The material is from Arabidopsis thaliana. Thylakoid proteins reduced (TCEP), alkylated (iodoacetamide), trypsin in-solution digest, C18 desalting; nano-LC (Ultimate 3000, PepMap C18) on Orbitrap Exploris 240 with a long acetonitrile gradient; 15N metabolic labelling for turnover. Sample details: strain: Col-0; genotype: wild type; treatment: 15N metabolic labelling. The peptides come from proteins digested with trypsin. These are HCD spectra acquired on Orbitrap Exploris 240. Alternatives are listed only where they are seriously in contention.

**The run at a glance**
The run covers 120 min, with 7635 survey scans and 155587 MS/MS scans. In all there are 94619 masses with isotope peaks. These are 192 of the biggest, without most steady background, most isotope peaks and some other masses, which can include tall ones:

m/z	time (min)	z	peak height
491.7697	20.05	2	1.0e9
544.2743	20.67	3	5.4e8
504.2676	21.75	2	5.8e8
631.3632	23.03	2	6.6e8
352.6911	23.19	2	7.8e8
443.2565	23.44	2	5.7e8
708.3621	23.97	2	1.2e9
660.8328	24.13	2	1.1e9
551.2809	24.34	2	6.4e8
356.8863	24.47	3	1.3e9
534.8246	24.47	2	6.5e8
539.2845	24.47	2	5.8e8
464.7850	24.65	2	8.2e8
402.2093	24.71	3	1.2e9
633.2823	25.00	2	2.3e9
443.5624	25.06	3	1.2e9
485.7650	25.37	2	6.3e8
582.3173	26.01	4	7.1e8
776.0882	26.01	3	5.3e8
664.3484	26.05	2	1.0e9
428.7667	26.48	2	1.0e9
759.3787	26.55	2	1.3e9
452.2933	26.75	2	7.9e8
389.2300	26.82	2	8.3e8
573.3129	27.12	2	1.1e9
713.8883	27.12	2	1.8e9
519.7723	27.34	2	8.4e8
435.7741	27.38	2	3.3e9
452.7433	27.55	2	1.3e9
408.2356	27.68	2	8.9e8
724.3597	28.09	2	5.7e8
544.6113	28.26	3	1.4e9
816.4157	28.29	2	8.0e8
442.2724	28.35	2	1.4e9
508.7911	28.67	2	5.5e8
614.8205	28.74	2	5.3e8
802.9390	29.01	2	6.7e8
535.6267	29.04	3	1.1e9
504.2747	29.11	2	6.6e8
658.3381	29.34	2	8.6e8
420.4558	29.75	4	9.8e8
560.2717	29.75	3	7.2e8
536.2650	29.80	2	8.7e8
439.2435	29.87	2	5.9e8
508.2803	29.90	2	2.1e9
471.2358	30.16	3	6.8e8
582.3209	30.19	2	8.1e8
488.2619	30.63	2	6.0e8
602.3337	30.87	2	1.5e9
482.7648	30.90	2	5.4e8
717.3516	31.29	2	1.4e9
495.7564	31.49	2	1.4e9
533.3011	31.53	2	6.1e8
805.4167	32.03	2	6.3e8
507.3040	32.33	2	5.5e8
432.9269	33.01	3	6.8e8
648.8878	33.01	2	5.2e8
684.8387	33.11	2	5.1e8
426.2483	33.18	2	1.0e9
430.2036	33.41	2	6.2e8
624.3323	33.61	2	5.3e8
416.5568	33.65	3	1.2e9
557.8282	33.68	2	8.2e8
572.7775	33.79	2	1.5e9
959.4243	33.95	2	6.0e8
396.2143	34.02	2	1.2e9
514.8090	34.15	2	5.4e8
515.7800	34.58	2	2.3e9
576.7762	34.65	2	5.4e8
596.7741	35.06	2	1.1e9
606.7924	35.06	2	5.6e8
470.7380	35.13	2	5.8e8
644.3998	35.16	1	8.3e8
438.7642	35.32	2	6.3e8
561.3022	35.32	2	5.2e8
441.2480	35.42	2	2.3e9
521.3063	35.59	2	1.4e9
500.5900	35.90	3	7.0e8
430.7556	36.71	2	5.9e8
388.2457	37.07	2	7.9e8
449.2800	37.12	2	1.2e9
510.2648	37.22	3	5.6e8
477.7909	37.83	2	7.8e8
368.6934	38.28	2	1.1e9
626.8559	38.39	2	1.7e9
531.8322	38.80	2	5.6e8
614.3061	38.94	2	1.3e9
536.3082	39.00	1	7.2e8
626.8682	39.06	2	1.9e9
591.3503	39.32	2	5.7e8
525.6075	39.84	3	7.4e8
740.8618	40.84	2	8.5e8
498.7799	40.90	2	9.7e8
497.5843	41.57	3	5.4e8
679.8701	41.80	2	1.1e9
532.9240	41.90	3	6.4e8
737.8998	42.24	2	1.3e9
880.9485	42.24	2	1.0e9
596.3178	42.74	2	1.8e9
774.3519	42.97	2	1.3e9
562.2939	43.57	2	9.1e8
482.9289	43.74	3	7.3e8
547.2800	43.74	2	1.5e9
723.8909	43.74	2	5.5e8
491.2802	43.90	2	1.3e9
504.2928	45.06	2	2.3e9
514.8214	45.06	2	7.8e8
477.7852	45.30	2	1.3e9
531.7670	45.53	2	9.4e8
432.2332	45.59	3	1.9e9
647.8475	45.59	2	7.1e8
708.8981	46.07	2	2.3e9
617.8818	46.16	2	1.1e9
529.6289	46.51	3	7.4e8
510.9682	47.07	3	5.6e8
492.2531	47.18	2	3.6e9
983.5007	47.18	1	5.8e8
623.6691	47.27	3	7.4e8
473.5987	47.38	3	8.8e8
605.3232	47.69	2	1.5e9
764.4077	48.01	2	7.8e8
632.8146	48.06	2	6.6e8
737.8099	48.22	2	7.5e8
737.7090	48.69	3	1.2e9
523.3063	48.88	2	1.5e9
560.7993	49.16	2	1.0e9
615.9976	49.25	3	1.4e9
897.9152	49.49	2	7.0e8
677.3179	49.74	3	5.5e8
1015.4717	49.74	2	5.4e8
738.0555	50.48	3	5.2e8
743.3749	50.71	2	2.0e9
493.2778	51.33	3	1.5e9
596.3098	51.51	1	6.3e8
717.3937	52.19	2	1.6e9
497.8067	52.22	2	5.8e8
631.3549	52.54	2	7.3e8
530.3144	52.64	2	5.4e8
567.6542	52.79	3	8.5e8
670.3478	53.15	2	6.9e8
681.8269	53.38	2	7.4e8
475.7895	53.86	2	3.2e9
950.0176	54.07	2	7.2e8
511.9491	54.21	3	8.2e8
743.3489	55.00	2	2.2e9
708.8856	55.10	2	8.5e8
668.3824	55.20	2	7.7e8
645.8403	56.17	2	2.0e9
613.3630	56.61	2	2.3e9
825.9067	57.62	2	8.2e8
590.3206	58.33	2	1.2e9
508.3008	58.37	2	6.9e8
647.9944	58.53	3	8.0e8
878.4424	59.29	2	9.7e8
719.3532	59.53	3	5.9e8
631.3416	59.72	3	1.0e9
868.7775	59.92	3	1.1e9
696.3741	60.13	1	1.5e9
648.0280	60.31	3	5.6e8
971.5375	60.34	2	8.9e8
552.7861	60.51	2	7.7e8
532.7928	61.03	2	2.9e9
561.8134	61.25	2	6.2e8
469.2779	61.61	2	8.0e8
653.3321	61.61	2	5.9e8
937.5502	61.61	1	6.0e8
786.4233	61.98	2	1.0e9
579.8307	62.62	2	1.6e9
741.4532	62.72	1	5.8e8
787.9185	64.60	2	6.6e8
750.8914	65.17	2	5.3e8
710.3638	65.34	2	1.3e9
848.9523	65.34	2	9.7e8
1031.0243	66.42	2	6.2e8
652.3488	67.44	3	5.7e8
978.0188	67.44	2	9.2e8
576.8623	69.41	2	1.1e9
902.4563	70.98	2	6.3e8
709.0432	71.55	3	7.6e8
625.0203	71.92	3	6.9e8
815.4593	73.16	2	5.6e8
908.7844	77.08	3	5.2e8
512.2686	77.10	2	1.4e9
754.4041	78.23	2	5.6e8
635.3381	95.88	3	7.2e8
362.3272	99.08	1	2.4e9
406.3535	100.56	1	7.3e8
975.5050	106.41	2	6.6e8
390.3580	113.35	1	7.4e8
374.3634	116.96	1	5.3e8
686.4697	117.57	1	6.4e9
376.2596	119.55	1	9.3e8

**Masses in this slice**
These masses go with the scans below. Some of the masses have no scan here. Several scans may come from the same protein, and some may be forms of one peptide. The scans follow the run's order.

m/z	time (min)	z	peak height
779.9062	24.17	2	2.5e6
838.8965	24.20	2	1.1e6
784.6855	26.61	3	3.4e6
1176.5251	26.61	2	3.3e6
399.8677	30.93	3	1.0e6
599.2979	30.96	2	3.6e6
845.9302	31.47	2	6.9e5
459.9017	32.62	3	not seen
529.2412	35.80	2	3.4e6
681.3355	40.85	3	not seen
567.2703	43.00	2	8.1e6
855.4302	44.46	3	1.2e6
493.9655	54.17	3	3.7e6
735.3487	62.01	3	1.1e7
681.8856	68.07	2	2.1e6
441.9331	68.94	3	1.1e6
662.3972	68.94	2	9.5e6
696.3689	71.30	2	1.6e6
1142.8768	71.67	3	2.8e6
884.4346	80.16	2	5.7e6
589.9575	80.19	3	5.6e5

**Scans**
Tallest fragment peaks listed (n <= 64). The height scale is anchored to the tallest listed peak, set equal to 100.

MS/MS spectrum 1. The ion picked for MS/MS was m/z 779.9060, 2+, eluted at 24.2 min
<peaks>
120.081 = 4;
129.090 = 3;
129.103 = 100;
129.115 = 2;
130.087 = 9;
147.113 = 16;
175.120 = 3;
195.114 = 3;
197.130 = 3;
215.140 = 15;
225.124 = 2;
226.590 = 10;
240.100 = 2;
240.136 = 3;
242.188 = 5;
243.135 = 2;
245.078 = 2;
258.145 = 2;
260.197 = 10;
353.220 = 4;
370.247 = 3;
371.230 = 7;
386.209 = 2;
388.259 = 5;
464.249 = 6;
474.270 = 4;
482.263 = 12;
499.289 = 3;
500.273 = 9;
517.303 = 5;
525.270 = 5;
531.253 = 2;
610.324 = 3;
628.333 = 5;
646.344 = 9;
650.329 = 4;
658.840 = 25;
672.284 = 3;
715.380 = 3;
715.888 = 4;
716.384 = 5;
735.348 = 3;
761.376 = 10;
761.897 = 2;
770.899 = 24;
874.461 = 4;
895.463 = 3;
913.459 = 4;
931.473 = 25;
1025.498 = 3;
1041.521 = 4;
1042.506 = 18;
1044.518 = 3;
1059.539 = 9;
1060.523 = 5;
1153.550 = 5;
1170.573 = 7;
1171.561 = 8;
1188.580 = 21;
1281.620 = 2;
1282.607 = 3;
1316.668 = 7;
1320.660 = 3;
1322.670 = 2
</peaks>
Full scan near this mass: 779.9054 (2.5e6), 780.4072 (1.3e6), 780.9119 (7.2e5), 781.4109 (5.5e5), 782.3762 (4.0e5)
Marked peaks:
147.113 → y1
260.197 → y2
388.259 → y3
517.303 → y4
646.344 → y5
761.376 → y6
874.461 → y7
931.473 → y8
1059.539 → y9
1188.580 → y10
1316.668 → y11
658.840 → y11++
715.380 → y12++
243.135 → b2
371.230 → b3
500.273 → b4
628.333 → b5
913.459 → b8
1042.506 → b9
1171.561 → b10
129.103 → y1-H2O
130.087 → y1-NH3
242.188 → y2-H2O
370.247 → y3-H2O
499.289 → y4-H2O
1041.521 → y9-H2O
1170.573 → y10-H2O
650.329 → y11-NH3++
225.124 → b2-H2O
353.220 → b3-H2O
482.263 → b4-H2O
610.324 → b5-H2O
895.463 → b8-H2O
1025.498 → b9-NH3
1153.550 → b10-H2O
1281.620 → b11-H2O
215.140 → a2
770.899 → p-H2O++
240.136 → int(KE-H2O)
245.078 → int(DE)
258.145 → int(KE)
715.888 → y12++ 13C
716.384 → y12++ 13C2
Putative peptide: ELKEQGLDEEQLK
Confidence: near certain, 99%
Could also be: none

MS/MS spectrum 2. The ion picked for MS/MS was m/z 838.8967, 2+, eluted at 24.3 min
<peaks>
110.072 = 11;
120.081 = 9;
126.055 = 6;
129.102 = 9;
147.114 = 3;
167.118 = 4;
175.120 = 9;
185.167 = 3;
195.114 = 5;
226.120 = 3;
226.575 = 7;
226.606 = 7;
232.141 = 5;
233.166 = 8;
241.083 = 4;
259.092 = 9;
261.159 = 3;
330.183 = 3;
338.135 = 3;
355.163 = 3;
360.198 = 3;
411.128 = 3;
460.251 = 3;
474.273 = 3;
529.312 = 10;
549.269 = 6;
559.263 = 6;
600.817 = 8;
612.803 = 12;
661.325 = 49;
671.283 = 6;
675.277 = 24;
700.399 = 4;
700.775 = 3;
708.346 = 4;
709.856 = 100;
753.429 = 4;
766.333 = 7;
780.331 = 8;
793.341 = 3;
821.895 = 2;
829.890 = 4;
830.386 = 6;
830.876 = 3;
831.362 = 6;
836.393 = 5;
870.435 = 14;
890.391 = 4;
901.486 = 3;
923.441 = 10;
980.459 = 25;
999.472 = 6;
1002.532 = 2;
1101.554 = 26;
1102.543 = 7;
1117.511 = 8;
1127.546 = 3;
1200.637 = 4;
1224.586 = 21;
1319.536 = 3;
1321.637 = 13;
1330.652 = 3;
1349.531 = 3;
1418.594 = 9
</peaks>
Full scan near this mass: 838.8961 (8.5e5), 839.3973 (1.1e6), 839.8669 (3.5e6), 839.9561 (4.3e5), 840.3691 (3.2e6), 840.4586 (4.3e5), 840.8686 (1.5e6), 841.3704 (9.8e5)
Marked peaks:
175.120 → y1
529.312 → y5
870.435 → y8
999.472 → y9
1127.546 → y10
1224.586 → y11
612.803 → y11++
1321.637 → y12
661.325 → y12++
709.856 → y13++
259.092 → b2
241.083 → b2-H2O
338.135 → b3-H2O
829.890 → p-H2O++
830.386 → p-NH3++
167.118 → int(PP-CO)
195.114 → int(PP)
226.120 → int(PQ)
355.163 → int(PQE)
549.269 → int(PPPQE)
Putative peptide: EEPPPQEPEDVGPTR
Confidence: near certain, 99%
Could also be: none

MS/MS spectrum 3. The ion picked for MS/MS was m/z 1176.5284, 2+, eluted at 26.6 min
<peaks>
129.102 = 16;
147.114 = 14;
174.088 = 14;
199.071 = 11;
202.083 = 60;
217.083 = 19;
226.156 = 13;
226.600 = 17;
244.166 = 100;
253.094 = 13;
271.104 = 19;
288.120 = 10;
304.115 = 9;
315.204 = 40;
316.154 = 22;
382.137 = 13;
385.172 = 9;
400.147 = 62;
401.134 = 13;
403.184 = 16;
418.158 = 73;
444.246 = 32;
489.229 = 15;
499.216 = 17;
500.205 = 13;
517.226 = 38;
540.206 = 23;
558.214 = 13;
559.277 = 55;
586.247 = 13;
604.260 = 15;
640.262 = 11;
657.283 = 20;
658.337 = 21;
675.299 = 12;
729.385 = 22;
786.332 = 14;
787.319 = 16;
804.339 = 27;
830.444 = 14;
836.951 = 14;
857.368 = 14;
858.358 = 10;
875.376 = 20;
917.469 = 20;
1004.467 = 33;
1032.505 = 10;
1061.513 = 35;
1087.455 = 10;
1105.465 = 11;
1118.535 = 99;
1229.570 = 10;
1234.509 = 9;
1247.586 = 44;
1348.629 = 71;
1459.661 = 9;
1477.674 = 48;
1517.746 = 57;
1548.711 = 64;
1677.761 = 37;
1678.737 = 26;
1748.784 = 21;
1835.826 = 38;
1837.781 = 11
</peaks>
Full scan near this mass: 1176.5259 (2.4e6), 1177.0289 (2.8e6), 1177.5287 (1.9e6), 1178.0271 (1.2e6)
Marked peaks:
147.114 → y1
244.166 → y2
315.204 → y3
444.246 → y4
559.277 → y5
658.337 → y6
729.385 → y7
917.469 → y9
1061.513 → y11
1118.535 → y12
1247.586 → y13
1348.629 → y14
1477.674 → y15
1548.711 → y16
1677.761 → y17
1748.784 → y18
1835.826 → y19
202.083 → b2
418.158 → b4
517.226 → b5
604.260 → b6
675.299 → b7
804.339 → b8
875.376 → b9
1105.465 → b11
1234.509 → b12
129.102 → y1-H2O
226.156 → y2-H2O
1229.570 → y13-H2O
1459.661 → y15-H2O
271.104 → b3-H2O
400.147 → b4-H2O
401.134 → b4-NH3
499.216 → b5-H2O
500.205 → b5-NH3
586.247 → b6-H2O
657.283 → b7-H2O
786.332 → b8-H2O
787.319 → b8-NH3
857.368 → b9-H2O
858.358 → b9-NH3
1087.455 → b11-H2O
174.088 → a2
489.229 → a5
199.071 → int(SE-H2O)
217.083 → int(SE)
288.120 → int(SAE)
304.115 → int(SSE)
316.154 → int(SEV)
403.184 → int(SSEV)
Putative peptide: NSSEVSAEAETEGGSSTAVDEAPK
Confidence: near certain, 99%
Could also be: none

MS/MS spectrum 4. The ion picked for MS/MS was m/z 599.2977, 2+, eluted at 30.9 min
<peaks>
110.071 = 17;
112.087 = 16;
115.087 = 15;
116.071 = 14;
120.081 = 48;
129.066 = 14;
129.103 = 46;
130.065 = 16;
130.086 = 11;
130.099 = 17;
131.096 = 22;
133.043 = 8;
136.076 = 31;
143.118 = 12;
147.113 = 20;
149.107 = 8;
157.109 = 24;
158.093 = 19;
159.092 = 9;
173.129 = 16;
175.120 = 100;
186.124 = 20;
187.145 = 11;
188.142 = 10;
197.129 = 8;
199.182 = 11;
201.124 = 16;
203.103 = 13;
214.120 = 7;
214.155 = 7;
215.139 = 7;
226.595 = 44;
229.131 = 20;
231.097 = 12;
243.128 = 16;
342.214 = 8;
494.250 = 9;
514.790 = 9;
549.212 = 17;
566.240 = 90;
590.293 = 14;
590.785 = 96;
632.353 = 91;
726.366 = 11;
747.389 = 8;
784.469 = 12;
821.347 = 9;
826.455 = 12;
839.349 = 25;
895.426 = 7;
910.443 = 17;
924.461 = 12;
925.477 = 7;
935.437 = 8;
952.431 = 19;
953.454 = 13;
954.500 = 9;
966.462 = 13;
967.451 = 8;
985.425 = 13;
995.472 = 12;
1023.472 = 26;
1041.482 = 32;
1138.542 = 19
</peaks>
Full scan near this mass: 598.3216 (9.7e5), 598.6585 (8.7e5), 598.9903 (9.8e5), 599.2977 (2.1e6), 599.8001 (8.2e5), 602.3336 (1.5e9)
Marked peaks:
175.120 → y1
632.353 → y5
910.443 → y7
1041.482 → y8
566.240 → b4
839.349 → b6
952.431 → b7
1023.472 → b8
157.109 → y1-H2O
158.093 → y1-NH3
229.131 → y2-NH3
342.214 → y3-NH3
549.212 → b4-NH3
821.347 → b6-H2O
995.472 → a8
590.293 → p-H2O++
590.785 → p-NH3++
173.129 → int(SL-CO)
201.124 → int(SL)
112.087 → imm R-NH3
136.076 → imm Y
159.092 → imm W
Putative peptide: RMYDWSLAR
Confidence: near certain, 99%
Could also be: none

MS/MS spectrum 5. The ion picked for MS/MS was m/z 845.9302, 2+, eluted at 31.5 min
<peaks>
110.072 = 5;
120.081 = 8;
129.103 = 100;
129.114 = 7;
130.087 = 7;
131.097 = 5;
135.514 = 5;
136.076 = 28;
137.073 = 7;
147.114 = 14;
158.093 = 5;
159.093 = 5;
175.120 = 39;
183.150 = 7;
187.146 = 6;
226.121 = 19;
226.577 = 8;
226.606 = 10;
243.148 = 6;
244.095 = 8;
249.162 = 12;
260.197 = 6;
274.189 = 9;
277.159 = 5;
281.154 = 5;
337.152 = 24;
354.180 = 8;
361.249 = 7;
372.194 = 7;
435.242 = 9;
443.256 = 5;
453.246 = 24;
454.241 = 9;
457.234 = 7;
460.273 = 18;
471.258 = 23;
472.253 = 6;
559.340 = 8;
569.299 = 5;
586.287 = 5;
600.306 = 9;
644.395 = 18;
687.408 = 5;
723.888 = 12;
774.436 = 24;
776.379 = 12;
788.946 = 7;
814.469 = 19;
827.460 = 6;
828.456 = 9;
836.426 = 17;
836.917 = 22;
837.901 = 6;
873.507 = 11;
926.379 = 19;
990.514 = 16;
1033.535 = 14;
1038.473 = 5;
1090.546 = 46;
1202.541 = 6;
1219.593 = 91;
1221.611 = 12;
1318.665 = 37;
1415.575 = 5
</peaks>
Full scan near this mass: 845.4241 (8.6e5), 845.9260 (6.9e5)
Marked peaks:
175.120 → y1
274.189 → y2
460.273 → y3
559.340 → y4
687.408 → y5
774.436 → y6
873.507 → y7
1033.535 → y8
1090.546 → y9
1219.593 → y10
1318.665 → y11
723.888 → y12++
244.095 → b2
372.194 → b3
471.258 → b4
600.306 → b5
158.093 → y1-NH3
354.180 → b3-H2O
453.246 → b4-H2O
454.241 → b4-NH3
836.426 → p-H2O++
836.917 → p-NH3++
243.148 → int(NK)
129.114 → imm R
159.093 → imm W
Putative peptide: ENKVEGC(cam)VSQVWVR as its M+1 isotope
Confidence: near certain, 99%
Could also be: none

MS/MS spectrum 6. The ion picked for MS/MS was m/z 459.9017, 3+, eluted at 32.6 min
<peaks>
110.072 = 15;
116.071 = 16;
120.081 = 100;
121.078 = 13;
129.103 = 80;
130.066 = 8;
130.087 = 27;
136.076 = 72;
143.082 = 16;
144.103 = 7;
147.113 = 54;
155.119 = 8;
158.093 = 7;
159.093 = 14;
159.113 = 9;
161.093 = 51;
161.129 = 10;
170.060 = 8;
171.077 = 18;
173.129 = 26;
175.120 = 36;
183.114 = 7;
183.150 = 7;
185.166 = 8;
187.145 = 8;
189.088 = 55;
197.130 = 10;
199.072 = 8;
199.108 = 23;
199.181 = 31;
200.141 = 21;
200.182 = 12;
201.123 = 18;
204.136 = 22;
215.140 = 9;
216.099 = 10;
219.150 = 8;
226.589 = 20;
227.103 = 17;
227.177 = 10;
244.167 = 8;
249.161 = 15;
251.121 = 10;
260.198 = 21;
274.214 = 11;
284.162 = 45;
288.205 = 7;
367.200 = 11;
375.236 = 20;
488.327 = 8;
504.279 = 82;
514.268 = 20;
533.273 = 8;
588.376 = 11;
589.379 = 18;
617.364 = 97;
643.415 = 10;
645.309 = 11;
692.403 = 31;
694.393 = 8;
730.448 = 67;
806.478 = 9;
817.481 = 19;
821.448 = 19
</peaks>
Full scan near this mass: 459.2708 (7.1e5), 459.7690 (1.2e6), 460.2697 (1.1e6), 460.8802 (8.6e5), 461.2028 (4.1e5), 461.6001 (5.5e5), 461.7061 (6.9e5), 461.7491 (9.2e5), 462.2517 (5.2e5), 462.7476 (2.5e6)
Marked peaks:
147.113 → y1
204.136 → y2
367.200 → y3
514.268 → y4
645.309 → y5
200.141 → b2
129.103 → y1-H2O
130.087 → y1-NH3
183.114 → b2-NH3
120.081 → imm F
136.076 → imm Y
Putative peptide: AKYEQLMFYGK
Confidence: near certain, 99%
Could also be: none

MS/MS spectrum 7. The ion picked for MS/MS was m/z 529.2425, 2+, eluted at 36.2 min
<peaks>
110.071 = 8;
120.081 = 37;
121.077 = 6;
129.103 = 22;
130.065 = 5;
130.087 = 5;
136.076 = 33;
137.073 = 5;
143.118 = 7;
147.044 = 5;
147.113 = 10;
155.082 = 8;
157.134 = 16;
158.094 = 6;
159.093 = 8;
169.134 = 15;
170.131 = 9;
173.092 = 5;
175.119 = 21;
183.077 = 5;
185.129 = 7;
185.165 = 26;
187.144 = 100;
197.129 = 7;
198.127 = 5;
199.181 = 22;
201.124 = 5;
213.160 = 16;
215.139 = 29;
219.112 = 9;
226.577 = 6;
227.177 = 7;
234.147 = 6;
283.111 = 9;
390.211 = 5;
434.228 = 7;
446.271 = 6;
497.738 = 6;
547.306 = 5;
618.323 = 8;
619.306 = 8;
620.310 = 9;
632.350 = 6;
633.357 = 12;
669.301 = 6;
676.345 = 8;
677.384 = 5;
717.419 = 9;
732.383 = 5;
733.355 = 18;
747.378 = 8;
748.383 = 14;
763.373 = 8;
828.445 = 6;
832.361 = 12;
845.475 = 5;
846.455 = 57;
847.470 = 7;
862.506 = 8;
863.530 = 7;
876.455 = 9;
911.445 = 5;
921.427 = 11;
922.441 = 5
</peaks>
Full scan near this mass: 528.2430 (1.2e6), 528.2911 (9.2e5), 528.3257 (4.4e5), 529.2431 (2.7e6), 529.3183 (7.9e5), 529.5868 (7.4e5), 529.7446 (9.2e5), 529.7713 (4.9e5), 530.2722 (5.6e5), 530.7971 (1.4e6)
Marked peaks:
175.119 → y1
446.271 → y4
632.350 → y5
747.378 → y6
158.094 → y1-NH3
283.111 → a2
136.076 → imm Y
159.093 → imm W
Putative peptide: M(ox)YDWSLAR
Confidence: very likely, 90%
Could also be: none

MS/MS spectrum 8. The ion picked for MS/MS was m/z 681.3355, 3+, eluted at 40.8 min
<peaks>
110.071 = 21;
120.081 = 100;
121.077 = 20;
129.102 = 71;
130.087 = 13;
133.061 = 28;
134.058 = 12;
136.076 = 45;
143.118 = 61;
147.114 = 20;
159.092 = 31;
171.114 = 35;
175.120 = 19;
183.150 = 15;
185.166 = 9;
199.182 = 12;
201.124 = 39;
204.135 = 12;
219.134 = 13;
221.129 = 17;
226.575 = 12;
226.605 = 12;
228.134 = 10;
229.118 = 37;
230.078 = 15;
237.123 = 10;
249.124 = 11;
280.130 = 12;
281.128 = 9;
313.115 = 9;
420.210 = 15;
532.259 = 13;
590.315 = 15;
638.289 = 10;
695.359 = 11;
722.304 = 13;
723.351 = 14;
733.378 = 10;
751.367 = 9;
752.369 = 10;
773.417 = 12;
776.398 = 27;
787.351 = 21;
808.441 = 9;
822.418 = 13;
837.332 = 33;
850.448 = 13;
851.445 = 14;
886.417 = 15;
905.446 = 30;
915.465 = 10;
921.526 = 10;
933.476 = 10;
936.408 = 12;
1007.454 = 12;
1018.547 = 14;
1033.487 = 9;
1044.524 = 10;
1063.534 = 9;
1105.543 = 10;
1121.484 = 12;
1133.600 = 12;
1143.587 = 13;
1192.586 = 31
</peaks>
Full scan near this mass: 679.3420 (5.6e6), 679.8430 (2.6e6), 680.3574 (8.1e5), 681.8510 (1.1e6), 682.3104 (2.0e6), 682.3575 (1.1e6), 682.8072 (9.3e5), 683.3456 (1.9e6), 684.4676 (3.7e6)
Marked peaks:
175.120 → y1
280.130 → y4++
722.304 → y5
837.332 → y6
936.408 → y7
1007.454 → y8
1121.484 → y9
695.359 → b5
808.441 → b6
921.526 → b7
822.418 → b13++
1018.547 → b8-NH3
733.378 → b12-H2O++
110.071 → imm H
120.081 → imm F
136.076 → imm Y
Putative peptide: KYFQQLINAVDYC(cam)HSR
Confidence: near certain, 99%
Could also be: none

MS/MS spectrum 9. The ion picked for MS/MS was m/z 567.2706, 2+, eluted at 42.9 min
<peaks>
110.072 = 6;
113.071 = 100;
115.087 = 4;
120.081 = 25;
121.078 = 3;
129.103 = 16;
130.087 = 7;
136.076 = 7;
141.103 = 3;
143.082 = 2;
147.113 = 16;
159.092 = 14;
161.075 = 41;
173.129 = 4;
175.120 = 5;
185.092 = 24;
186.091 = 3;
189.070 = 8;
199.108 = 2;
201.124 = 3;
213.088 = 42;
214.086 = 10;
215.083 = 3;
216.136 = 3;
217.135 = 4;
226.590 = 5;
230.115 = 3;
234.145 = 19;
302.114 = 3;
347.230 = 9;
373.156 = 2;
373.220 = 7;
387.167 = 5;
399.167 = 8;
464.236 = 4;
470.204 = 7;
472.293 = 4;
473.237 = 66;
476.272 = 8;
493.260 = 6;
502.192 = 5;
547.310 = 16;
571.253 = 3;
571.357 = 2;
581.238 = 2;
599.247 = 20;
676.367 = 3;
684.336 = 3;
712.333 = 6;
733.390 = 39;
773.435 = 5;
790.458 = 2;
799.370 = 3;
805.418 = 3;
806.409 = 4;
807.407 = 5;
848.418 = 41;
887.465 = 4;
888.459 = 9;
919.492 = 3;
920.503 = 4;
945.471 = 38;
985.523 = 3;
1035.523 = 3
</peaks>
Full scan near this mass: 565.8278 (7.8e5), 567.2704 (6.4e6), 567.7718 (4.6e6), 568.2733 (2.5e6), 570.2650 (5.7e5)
Marked peaks:
147.113 → y1
234.145 → y2
347.230 → y3
476.272 → y4
547.310 → y5
733.390 → y6
848.418 → y7
945.471 → y8
473.237 → y8++
189.070 → b2
129.103 → y1-H2O
130.087 → y1-NH3
216.136 → y2-H2O
464.236 → y8-H2O++
161.075 → a2
173.129 → int(IS-CO)
185.092 → int(PD-CO)
201.124 → int(IS)
213.088 → int(PD)
302.114 → int(DW)
387.167 → int(WAE)
399.167 → int(PDW)
470.204 → int(PDWA)
502.192 → int(DWAE)
599.247 → int(PDWAE)
712.333 → int(PDWAEI)
159.092 → imm W
Putative peptide: GMPDWAEISK
Confidence: near certain, 99%
Could also be: none

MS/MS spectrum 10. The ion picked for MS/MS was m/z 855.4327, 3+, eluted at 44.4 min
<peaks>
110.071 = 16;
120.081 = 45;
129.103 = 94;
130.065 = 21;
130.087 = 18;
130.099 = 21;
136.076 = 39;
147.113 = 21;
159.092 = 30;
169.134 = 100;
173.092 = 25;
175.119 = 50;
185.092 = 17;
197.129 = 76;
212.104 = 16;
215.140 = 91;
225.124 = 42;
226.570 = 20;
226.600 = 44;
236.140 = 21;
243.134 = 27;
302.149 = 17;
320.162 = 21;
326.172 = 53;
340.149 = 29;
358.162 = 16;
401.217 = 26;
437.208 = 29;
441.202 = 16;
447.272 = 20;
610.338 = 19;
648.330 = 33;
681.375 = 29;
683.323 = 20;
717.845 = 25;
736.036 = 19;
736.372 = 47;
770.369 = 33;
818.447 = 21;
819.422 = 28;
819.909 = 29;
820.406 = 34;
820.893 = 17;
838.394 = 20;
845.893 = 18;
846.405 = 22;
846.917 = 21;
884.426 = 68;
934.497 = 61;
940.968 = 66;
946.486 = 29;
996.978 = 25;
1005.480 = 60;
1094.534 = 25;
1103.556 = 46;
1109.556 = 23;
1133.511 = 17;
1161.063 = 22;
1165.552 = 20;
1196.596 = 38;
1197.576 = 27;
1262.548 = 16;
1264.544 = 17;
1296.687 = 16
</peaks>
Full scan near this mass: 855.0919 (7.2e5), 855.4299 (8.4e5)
Marked peaks:
175.119 → y1
610.338 → y6
681.375 → y7
818.447 → y8
946.486 → y9
1109.556 → y10
1196.596 → y11
648.330 → y12++
770.369 → y14++
819.909 → y15++
884.426 → y16++
940.968 → y17++
1005.480 → y18++
1103.556 → y20++
736.036 → y20+++
1161.063 → y21++
243.134 → b2
358.162 → b3
683.323 → b6
401.217 → y8-NH3++
1094.534 → y20-H2O++
225.124 → b2-H2O
340.149 → b3-H2O
437.208 → b4-H2O
996.978 → b18-H2O++
215.140 → a2
169.134 → int(PV-CO)
197.129 → int(PV)
326.172 → int(LDP)
441.202 → int(DPVE)
110.071 → imm H
136.076 → imm Y
736.372 → y20+++ 13C
820.406 → y15++ 13C
Putative peptide: ELDPVELEVEDVSYQHAGHAAVR as its M+1 isotope
Confidence: very likely, 90%
Could also be: none

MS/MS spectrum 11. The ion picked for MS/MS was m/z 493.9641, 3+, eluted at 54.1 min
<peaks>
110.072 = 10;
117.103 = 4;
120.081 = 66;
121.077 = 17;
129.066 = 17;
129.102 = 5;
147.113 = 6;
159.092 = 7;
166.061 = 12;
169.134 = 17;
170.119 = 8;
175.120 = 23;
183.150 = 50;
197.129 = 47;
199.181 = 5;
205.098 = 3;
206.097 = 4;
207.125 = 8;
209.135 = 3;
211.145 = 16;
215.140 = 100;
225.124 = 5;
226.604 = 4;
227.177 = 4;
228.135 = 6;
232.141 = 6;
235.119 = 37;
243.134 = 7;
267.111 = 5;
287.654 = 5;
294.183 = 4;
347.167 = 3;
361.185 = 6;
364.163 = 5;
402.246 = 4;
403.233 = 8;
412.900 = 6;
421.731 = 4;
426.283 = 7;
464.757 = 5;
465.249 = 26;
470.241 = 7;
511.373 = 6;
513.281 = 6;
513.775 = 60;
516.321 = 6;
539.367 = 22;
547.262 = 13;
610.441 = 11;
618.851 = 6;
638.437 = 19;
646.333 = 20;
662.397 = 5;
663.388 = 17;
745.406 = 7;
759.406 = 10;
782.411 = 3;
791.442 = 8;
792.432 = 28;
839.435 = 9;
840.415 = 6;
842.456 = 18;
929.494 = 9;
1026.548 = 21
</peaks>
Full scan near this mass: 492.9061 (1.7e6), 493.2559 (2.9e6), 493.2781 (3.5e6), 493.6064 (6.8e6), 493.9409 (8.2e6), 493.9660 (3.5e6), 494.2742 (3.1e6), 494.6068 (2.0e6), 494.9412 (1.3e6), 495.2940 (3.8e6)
Marked peaks:
175.120 → y1
361.185 → y3
547.262 → y4
646.333 → y5
745.406 → y6
842.456 → y7
421.731 → y7++
662.397 → y12++
426.283 → b4
539.367 → b5
638.437 → b6
511.373 → a5
610.441 → a6
159.092 → imm W
Putative peptide: RGVLLVPVVWGER
Confidence: near certain, 99%
Could also be: none

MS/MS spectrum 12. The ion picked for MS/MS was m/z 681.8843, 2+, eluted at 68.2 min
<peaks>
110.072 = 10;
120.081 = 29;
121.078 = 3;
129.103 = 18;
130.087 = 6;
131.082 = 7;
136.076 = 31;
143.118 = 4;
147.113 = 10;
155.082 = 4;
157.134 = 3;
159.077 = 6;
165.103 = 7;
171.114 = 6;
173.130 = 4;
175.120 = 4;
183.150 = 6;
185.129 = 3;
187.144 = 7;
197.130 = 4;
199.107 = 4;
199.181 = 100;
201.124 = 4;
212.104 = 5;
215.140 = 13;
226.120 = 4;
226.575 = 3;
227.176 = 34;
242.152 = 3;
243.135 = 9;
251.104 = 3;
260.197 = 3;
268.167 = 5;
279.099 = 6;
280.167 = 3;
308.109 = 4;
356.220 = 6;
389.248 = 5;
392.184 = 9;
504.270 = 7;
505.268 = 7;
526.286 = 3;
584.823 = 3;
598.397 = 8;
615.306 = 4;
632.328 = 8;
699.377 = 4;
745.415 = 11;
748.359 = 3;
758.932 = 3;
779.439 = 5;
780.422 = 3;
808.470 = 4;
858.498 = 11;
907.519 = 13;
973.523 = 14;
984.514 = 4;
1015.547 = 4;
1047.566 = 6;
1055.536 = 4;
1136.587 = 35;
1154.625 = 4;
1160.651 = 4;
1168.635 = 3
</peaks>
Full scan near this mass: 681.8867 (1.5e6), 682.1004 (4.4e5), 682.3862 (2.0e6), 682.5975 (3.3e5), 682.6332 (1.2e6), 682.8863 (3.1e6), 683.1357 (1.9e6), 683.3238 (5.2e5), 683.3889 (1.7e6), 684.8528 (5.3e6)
Marked peaks:
147.113 → y1
260.197 → y2
504.270 → y4
632.328 → y5
745.415 → y6
858.498 → y7
973.523 → y8
1136.587 → y9
227.176 → b2
505.268 → b4
129.103 → y1-H2O
130.087 → y1-NH3
615.306 → y5-NH3
199.181 → a2
215.140 → int(EL-CO)
242.152 → int(LQ)
243.135 → int(EL)
251.104 → int(YD-CO)
279.099 → int(YD)
392.184 → int(IYD)
136.076 → imm Y
Putative peptide: LIYDLLQDELK
Confidence: near certain, 99%
Could also be: none

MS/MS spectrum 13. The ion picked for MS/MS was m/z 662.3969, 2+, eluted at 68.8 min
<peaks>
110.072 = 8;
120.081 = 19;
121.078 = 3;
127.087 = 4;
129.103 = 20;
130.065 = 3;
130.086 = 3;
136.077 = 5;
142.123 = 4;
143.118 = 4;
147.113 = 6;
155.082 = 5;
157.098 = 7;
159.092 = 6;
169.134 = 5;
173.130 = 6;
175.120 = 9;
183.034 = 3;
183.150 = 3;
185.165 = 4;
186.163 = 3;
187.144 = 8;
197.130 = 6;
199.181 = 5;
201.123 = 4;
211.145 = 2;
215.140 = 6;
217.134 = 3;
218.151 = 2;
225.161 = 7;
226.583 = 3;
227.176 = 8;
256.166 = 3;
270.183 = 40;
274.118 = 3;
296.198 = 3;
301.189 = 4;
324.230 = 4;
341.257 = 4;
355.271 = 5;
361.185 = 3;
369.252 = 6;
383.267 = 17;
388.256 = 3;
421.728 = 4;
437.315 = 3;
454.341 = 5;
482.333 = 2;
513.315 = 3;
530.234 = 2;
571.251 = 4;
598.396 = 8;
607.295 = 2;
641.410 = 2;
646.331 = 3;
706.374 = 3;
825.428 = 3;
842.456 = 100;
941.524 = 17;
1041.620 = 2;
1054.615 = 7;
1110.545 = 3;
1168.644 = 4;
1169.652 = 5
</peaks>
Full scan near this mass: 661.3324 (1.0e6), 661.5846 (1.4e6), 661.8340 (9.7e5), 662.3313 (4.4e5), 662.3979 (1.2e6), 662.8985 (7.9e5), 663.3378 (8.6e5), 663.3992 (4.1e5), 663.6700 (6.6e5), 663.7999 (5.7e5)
Compared with scan 11, this peptide measures about 156.09 Da lighter. Shared peaks include that scan's y1, y3, y5, y7 and y7++. Moved by the same mass: that scan's b5 to 383.267 (b4 here), b6 to 482.333 (b5 here).
Marked peaks:
175.120 → y1
361.185 → y3
646.331 → y5
842.456 → y7
421.728 → y7++
941.524 → y8
1054.615 → y9
157.098 → b2
270.183 → b3
383.267 → b4
482.333 → b5
530.234 → y4-NH3
825.428 → y7-NH3
129.103 → a2
355.271 → a4
454.341 → a5
169.134 → int(VP-CO)
197.130 → int(VP)
199.181 → int(LL-CO)
227.176 → int(LL)
296.198 → int(VPV)
159.092 → imm W
Putative peptide: GVLLVPVVWGER
Confidence: near certain, 99%
Could also be: none

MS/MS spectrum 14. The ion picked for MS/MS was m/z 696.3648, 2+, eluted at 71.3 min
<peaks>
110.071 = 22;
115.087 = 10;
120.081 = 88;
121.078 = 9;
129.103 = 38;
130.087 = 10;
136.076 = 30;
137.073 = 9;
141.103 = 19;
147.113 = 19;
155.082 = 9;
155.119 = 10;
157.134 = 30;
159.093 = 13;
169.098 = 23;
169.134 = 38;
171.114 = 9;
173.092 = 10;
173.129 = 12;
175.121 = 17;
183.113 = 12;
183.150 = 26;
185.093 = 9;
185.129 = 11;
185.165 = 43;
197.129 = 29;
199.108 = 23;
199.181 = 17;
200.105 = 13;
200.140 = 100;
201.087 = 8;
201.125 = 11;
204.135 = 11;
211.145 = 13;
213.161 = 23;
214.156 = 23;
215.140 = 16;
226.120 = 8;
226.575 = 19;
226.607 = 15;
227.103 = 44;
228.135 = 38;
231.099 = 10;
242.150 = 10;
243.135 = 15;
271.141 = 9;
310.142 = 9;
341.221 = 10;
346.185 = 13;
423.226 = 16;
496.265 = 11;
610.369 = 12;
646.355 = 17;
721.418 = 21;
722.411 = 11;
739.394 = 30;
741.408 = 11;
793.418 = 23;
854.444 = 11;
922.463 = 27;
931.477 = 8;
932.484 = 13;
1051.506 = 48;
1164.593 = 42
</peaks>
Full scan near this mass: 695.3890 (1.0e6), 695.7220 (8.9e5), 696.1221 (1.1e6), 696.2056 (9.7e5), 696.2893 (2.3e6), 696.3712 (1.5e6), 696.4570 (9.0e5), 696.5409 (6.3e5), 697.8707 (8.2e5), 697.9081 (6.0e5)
Marked peaks:
175.121 → y1
646.355 → y6
793.418 → y7
922.463 → y8
1051.506 → y9
1164.593 → y10
228.135 → b2
341.221 → b3
200.140 → a2
120.081 → imm F
Putative peptide: NIIEEFASEALR
Confidence: near certain, 99%
Could also be: none

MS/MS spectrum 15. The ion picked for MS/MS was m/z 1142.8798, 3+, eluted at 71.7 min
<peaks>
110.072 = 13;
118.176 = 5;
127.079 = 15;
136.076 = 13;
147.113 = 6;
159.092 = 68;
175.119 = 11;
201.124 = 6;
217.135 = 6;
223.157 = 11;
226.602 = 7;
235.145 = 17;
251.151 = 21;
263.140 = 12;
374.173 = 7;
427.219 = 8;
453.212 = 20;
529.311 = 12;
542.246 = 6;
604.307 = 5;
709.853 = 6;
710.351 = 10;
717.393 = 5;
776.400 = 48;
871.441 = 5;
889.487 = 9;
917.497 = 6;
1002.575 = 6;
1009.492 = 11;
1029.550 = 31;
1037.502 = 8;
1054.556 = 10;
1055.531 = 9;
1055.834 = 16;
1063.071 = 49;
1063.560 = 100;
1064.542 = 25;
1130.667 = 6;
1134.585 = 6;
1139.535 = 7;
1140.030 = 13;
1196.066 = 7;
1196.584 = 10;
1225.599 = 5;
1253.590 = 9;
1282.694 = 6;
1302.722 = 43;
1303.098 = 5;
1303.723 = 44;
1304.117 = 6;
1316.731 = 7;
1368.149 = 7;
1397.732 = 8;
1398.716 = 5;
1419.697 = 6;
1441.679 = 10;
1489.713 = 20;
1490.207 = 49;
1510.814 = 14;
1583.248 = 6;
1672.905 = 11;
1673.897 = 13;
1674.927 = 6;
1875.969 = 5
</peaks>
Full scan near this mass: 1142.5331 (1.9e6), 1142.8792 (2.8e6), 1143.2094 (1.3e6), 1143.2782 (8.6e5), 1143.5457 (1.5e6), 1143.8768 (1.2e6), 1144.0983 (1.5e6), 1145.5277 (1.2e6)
Marked peaks:
175.119 → y1
529.311 → y5
1225.599 → y11
1419.697 → y13
710.351 → y13++
1009.492 → y18++
1139.535 → y20++
1196.066 → y21++
1253.590 → y22++
1489.713 → y26++
263.140 → b2
427.219 → y8-NH3++
1490.207 → b25-H2O++
235.145 → a2
374.173 → int(PFE)
136.076 → imm Y
159.092 → imm W
1140.030 → y20++ 13C
Putative peptide: YVWPFEVDIMEPSREEPPPQ(deam)EPEDVGPTR
Confidence: toss-up, 40%
Could also be: none

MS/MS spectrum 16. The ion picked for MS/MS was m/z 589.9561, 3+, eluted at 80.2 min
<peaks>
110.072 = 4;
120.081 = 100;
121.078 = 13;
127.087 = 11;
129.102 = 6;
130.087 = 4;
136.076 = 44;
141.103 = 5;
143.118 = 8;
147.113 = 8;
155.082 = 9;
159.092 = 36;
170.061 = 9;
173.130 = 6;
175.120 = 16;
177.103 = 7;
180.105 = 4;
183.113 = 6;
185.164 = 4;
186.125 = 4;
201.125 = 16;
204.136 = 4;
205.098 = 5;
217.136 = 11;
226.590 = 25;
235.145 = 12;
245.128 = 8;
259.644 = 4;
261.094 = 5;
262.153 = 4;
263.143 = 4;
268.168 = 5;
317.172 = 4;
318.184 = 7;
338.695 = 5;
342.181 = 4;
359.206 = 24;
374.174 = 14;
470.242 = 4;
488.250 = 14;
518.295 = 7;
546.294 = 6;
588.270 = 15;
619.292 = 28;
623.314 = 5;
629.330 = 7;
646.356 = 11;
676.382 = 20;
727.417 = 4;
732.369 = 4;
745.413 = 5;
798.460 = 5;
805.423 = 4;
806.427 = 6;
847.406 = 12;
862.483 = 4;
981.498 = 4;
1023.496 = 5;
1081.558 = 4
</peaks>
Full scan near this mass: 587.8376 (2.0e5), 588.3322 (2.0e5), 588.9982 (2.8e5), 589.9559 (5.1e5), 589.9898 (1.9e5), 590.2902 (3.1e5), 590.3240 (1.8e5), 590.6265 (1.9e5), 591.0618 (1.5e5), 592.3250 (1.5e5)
Marked peaks:
175.120 → y1
262.153 → y2
359.206 → y3
180.105 → y3++
488.250 → y4
619.292 → y5
732.369 → y6
847.406 → y7
263.143 → b2
342.181 → y3-NH3
470.242 → y4-H2O
245.128 → b2-H2O
235.145 → a2
261.094 → int(ME)
374.174 → int(PFE)
588.270 → int(PFEVD)
120.081 → imm F
136.076 → imm Y
159.092 → imm W
Putative peptide: YVWPFEVDIMEPSR
Confidence: near certain, 99%
Could also be: none

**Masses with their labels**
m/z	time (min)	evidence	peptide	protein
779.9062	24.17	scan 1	ELKEQGLDEEQLK	non-specific serine/threonine protein kinase (A0A7G2FA97)
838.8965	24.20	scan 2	EEPPPQEPEDVGPTR	non-specific serine/threonine protein kinase (A0A7G2FA97)
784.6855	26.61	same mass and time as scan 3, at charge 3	NSSEVSAEAETEGGSSTAVDEAPK	non-specific serine/threonine protein kinase (A0A7G2FA97)
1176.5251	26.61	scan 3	NSSEVSAEAETEGGSSTAVDEAPK	non-specific serine/threonine protein kinase (A0A7G2FA97)
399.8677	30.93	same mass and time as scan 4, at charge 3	RMYDWSLAR	non-specific serine/threonine protein kinase (A0A7G2FA97)
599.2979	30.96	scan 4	RMYDWSLAR	non-specific serine/threonine protein kinase (A0A7G2FA97)
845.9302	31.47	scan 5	ENKVEGC(cam)VSQVWVR as its M+1 isotope	SUFE1
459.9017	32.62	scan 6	AKYEQLMFYGK	SUFE1
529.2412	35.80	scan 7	M(ox)YDWSLAR	non-specific serine/threonine protein kinase (A0A7G2FA97)
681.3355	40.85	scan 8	KYFQQLINAVDYC(cam)HSR	non-specific serine/threonine protein kinase (A0A7G2FA97) (or a close relative)
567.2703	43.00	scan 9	GMPDWAEISK	LPA1
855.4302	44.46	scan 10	ELDPVELEVEDVSYQHAGHAAVR as its M+1 isotope	SUFE1
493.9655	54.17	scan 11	RGVLLVPVVWGER	LPA1
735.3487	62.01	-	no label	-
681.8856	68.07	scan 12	LIYDLLQDELK	SUFE1
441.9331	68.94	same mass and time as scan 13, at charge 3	GVLLVPVVWGER	LPA1
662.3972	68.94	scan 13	GVLLVPVVWGER	LPA1
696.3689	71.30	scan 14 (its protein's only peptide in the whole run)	NIIEEFASEALR	ACA1 (rests on one peptide)
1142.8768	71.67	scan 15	YVWPFEVDIMEPSREEPPPQ(deam)EPEDVGPTR (only a guess)	non-specific serine/threonine protein kinase (A0A7G2FA97), if the peptide is right
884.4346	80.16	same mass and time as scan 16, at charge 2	YVWPFEVDIMEPSR	non-specific serine/threonine protein kinase (A0A7G2FA97)
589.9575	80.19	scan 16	YVWPFEVDIMEPSR	non-specific serine/threonine protein kinase (A0A7G2FA97)

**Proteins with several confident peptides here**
- Scans 1, 2, 3, 4, 7, 8 and 16: 7 peptides of non-specific serine/threonine protein kinase (AT9943_LOCUS19735, A0A7G2FA97). These scans cover residues 115-130, 484-507, 557-569, 589-597 and 604-632 of its 654 residues. 1 of the peptides could also come from a close relative. Scan 15 may belong here too.
- Scans 5, 6, 10 and 12: 4 peptides of SufE-like protein 1, chloroplastic/mitochondrial (SUFE1, Q84W65). These scans cover residues 102-112, 125-138, 292-314 and 345-355 of its 371 residues.
- Scans 9, 11 and 13: 3 peptides of Protein LOW PSII ACCUMULATION 1, chloroplastic (LPA1, Q9SRY4). These scans cover residues 327-339 and 430-439 of its 453 residues.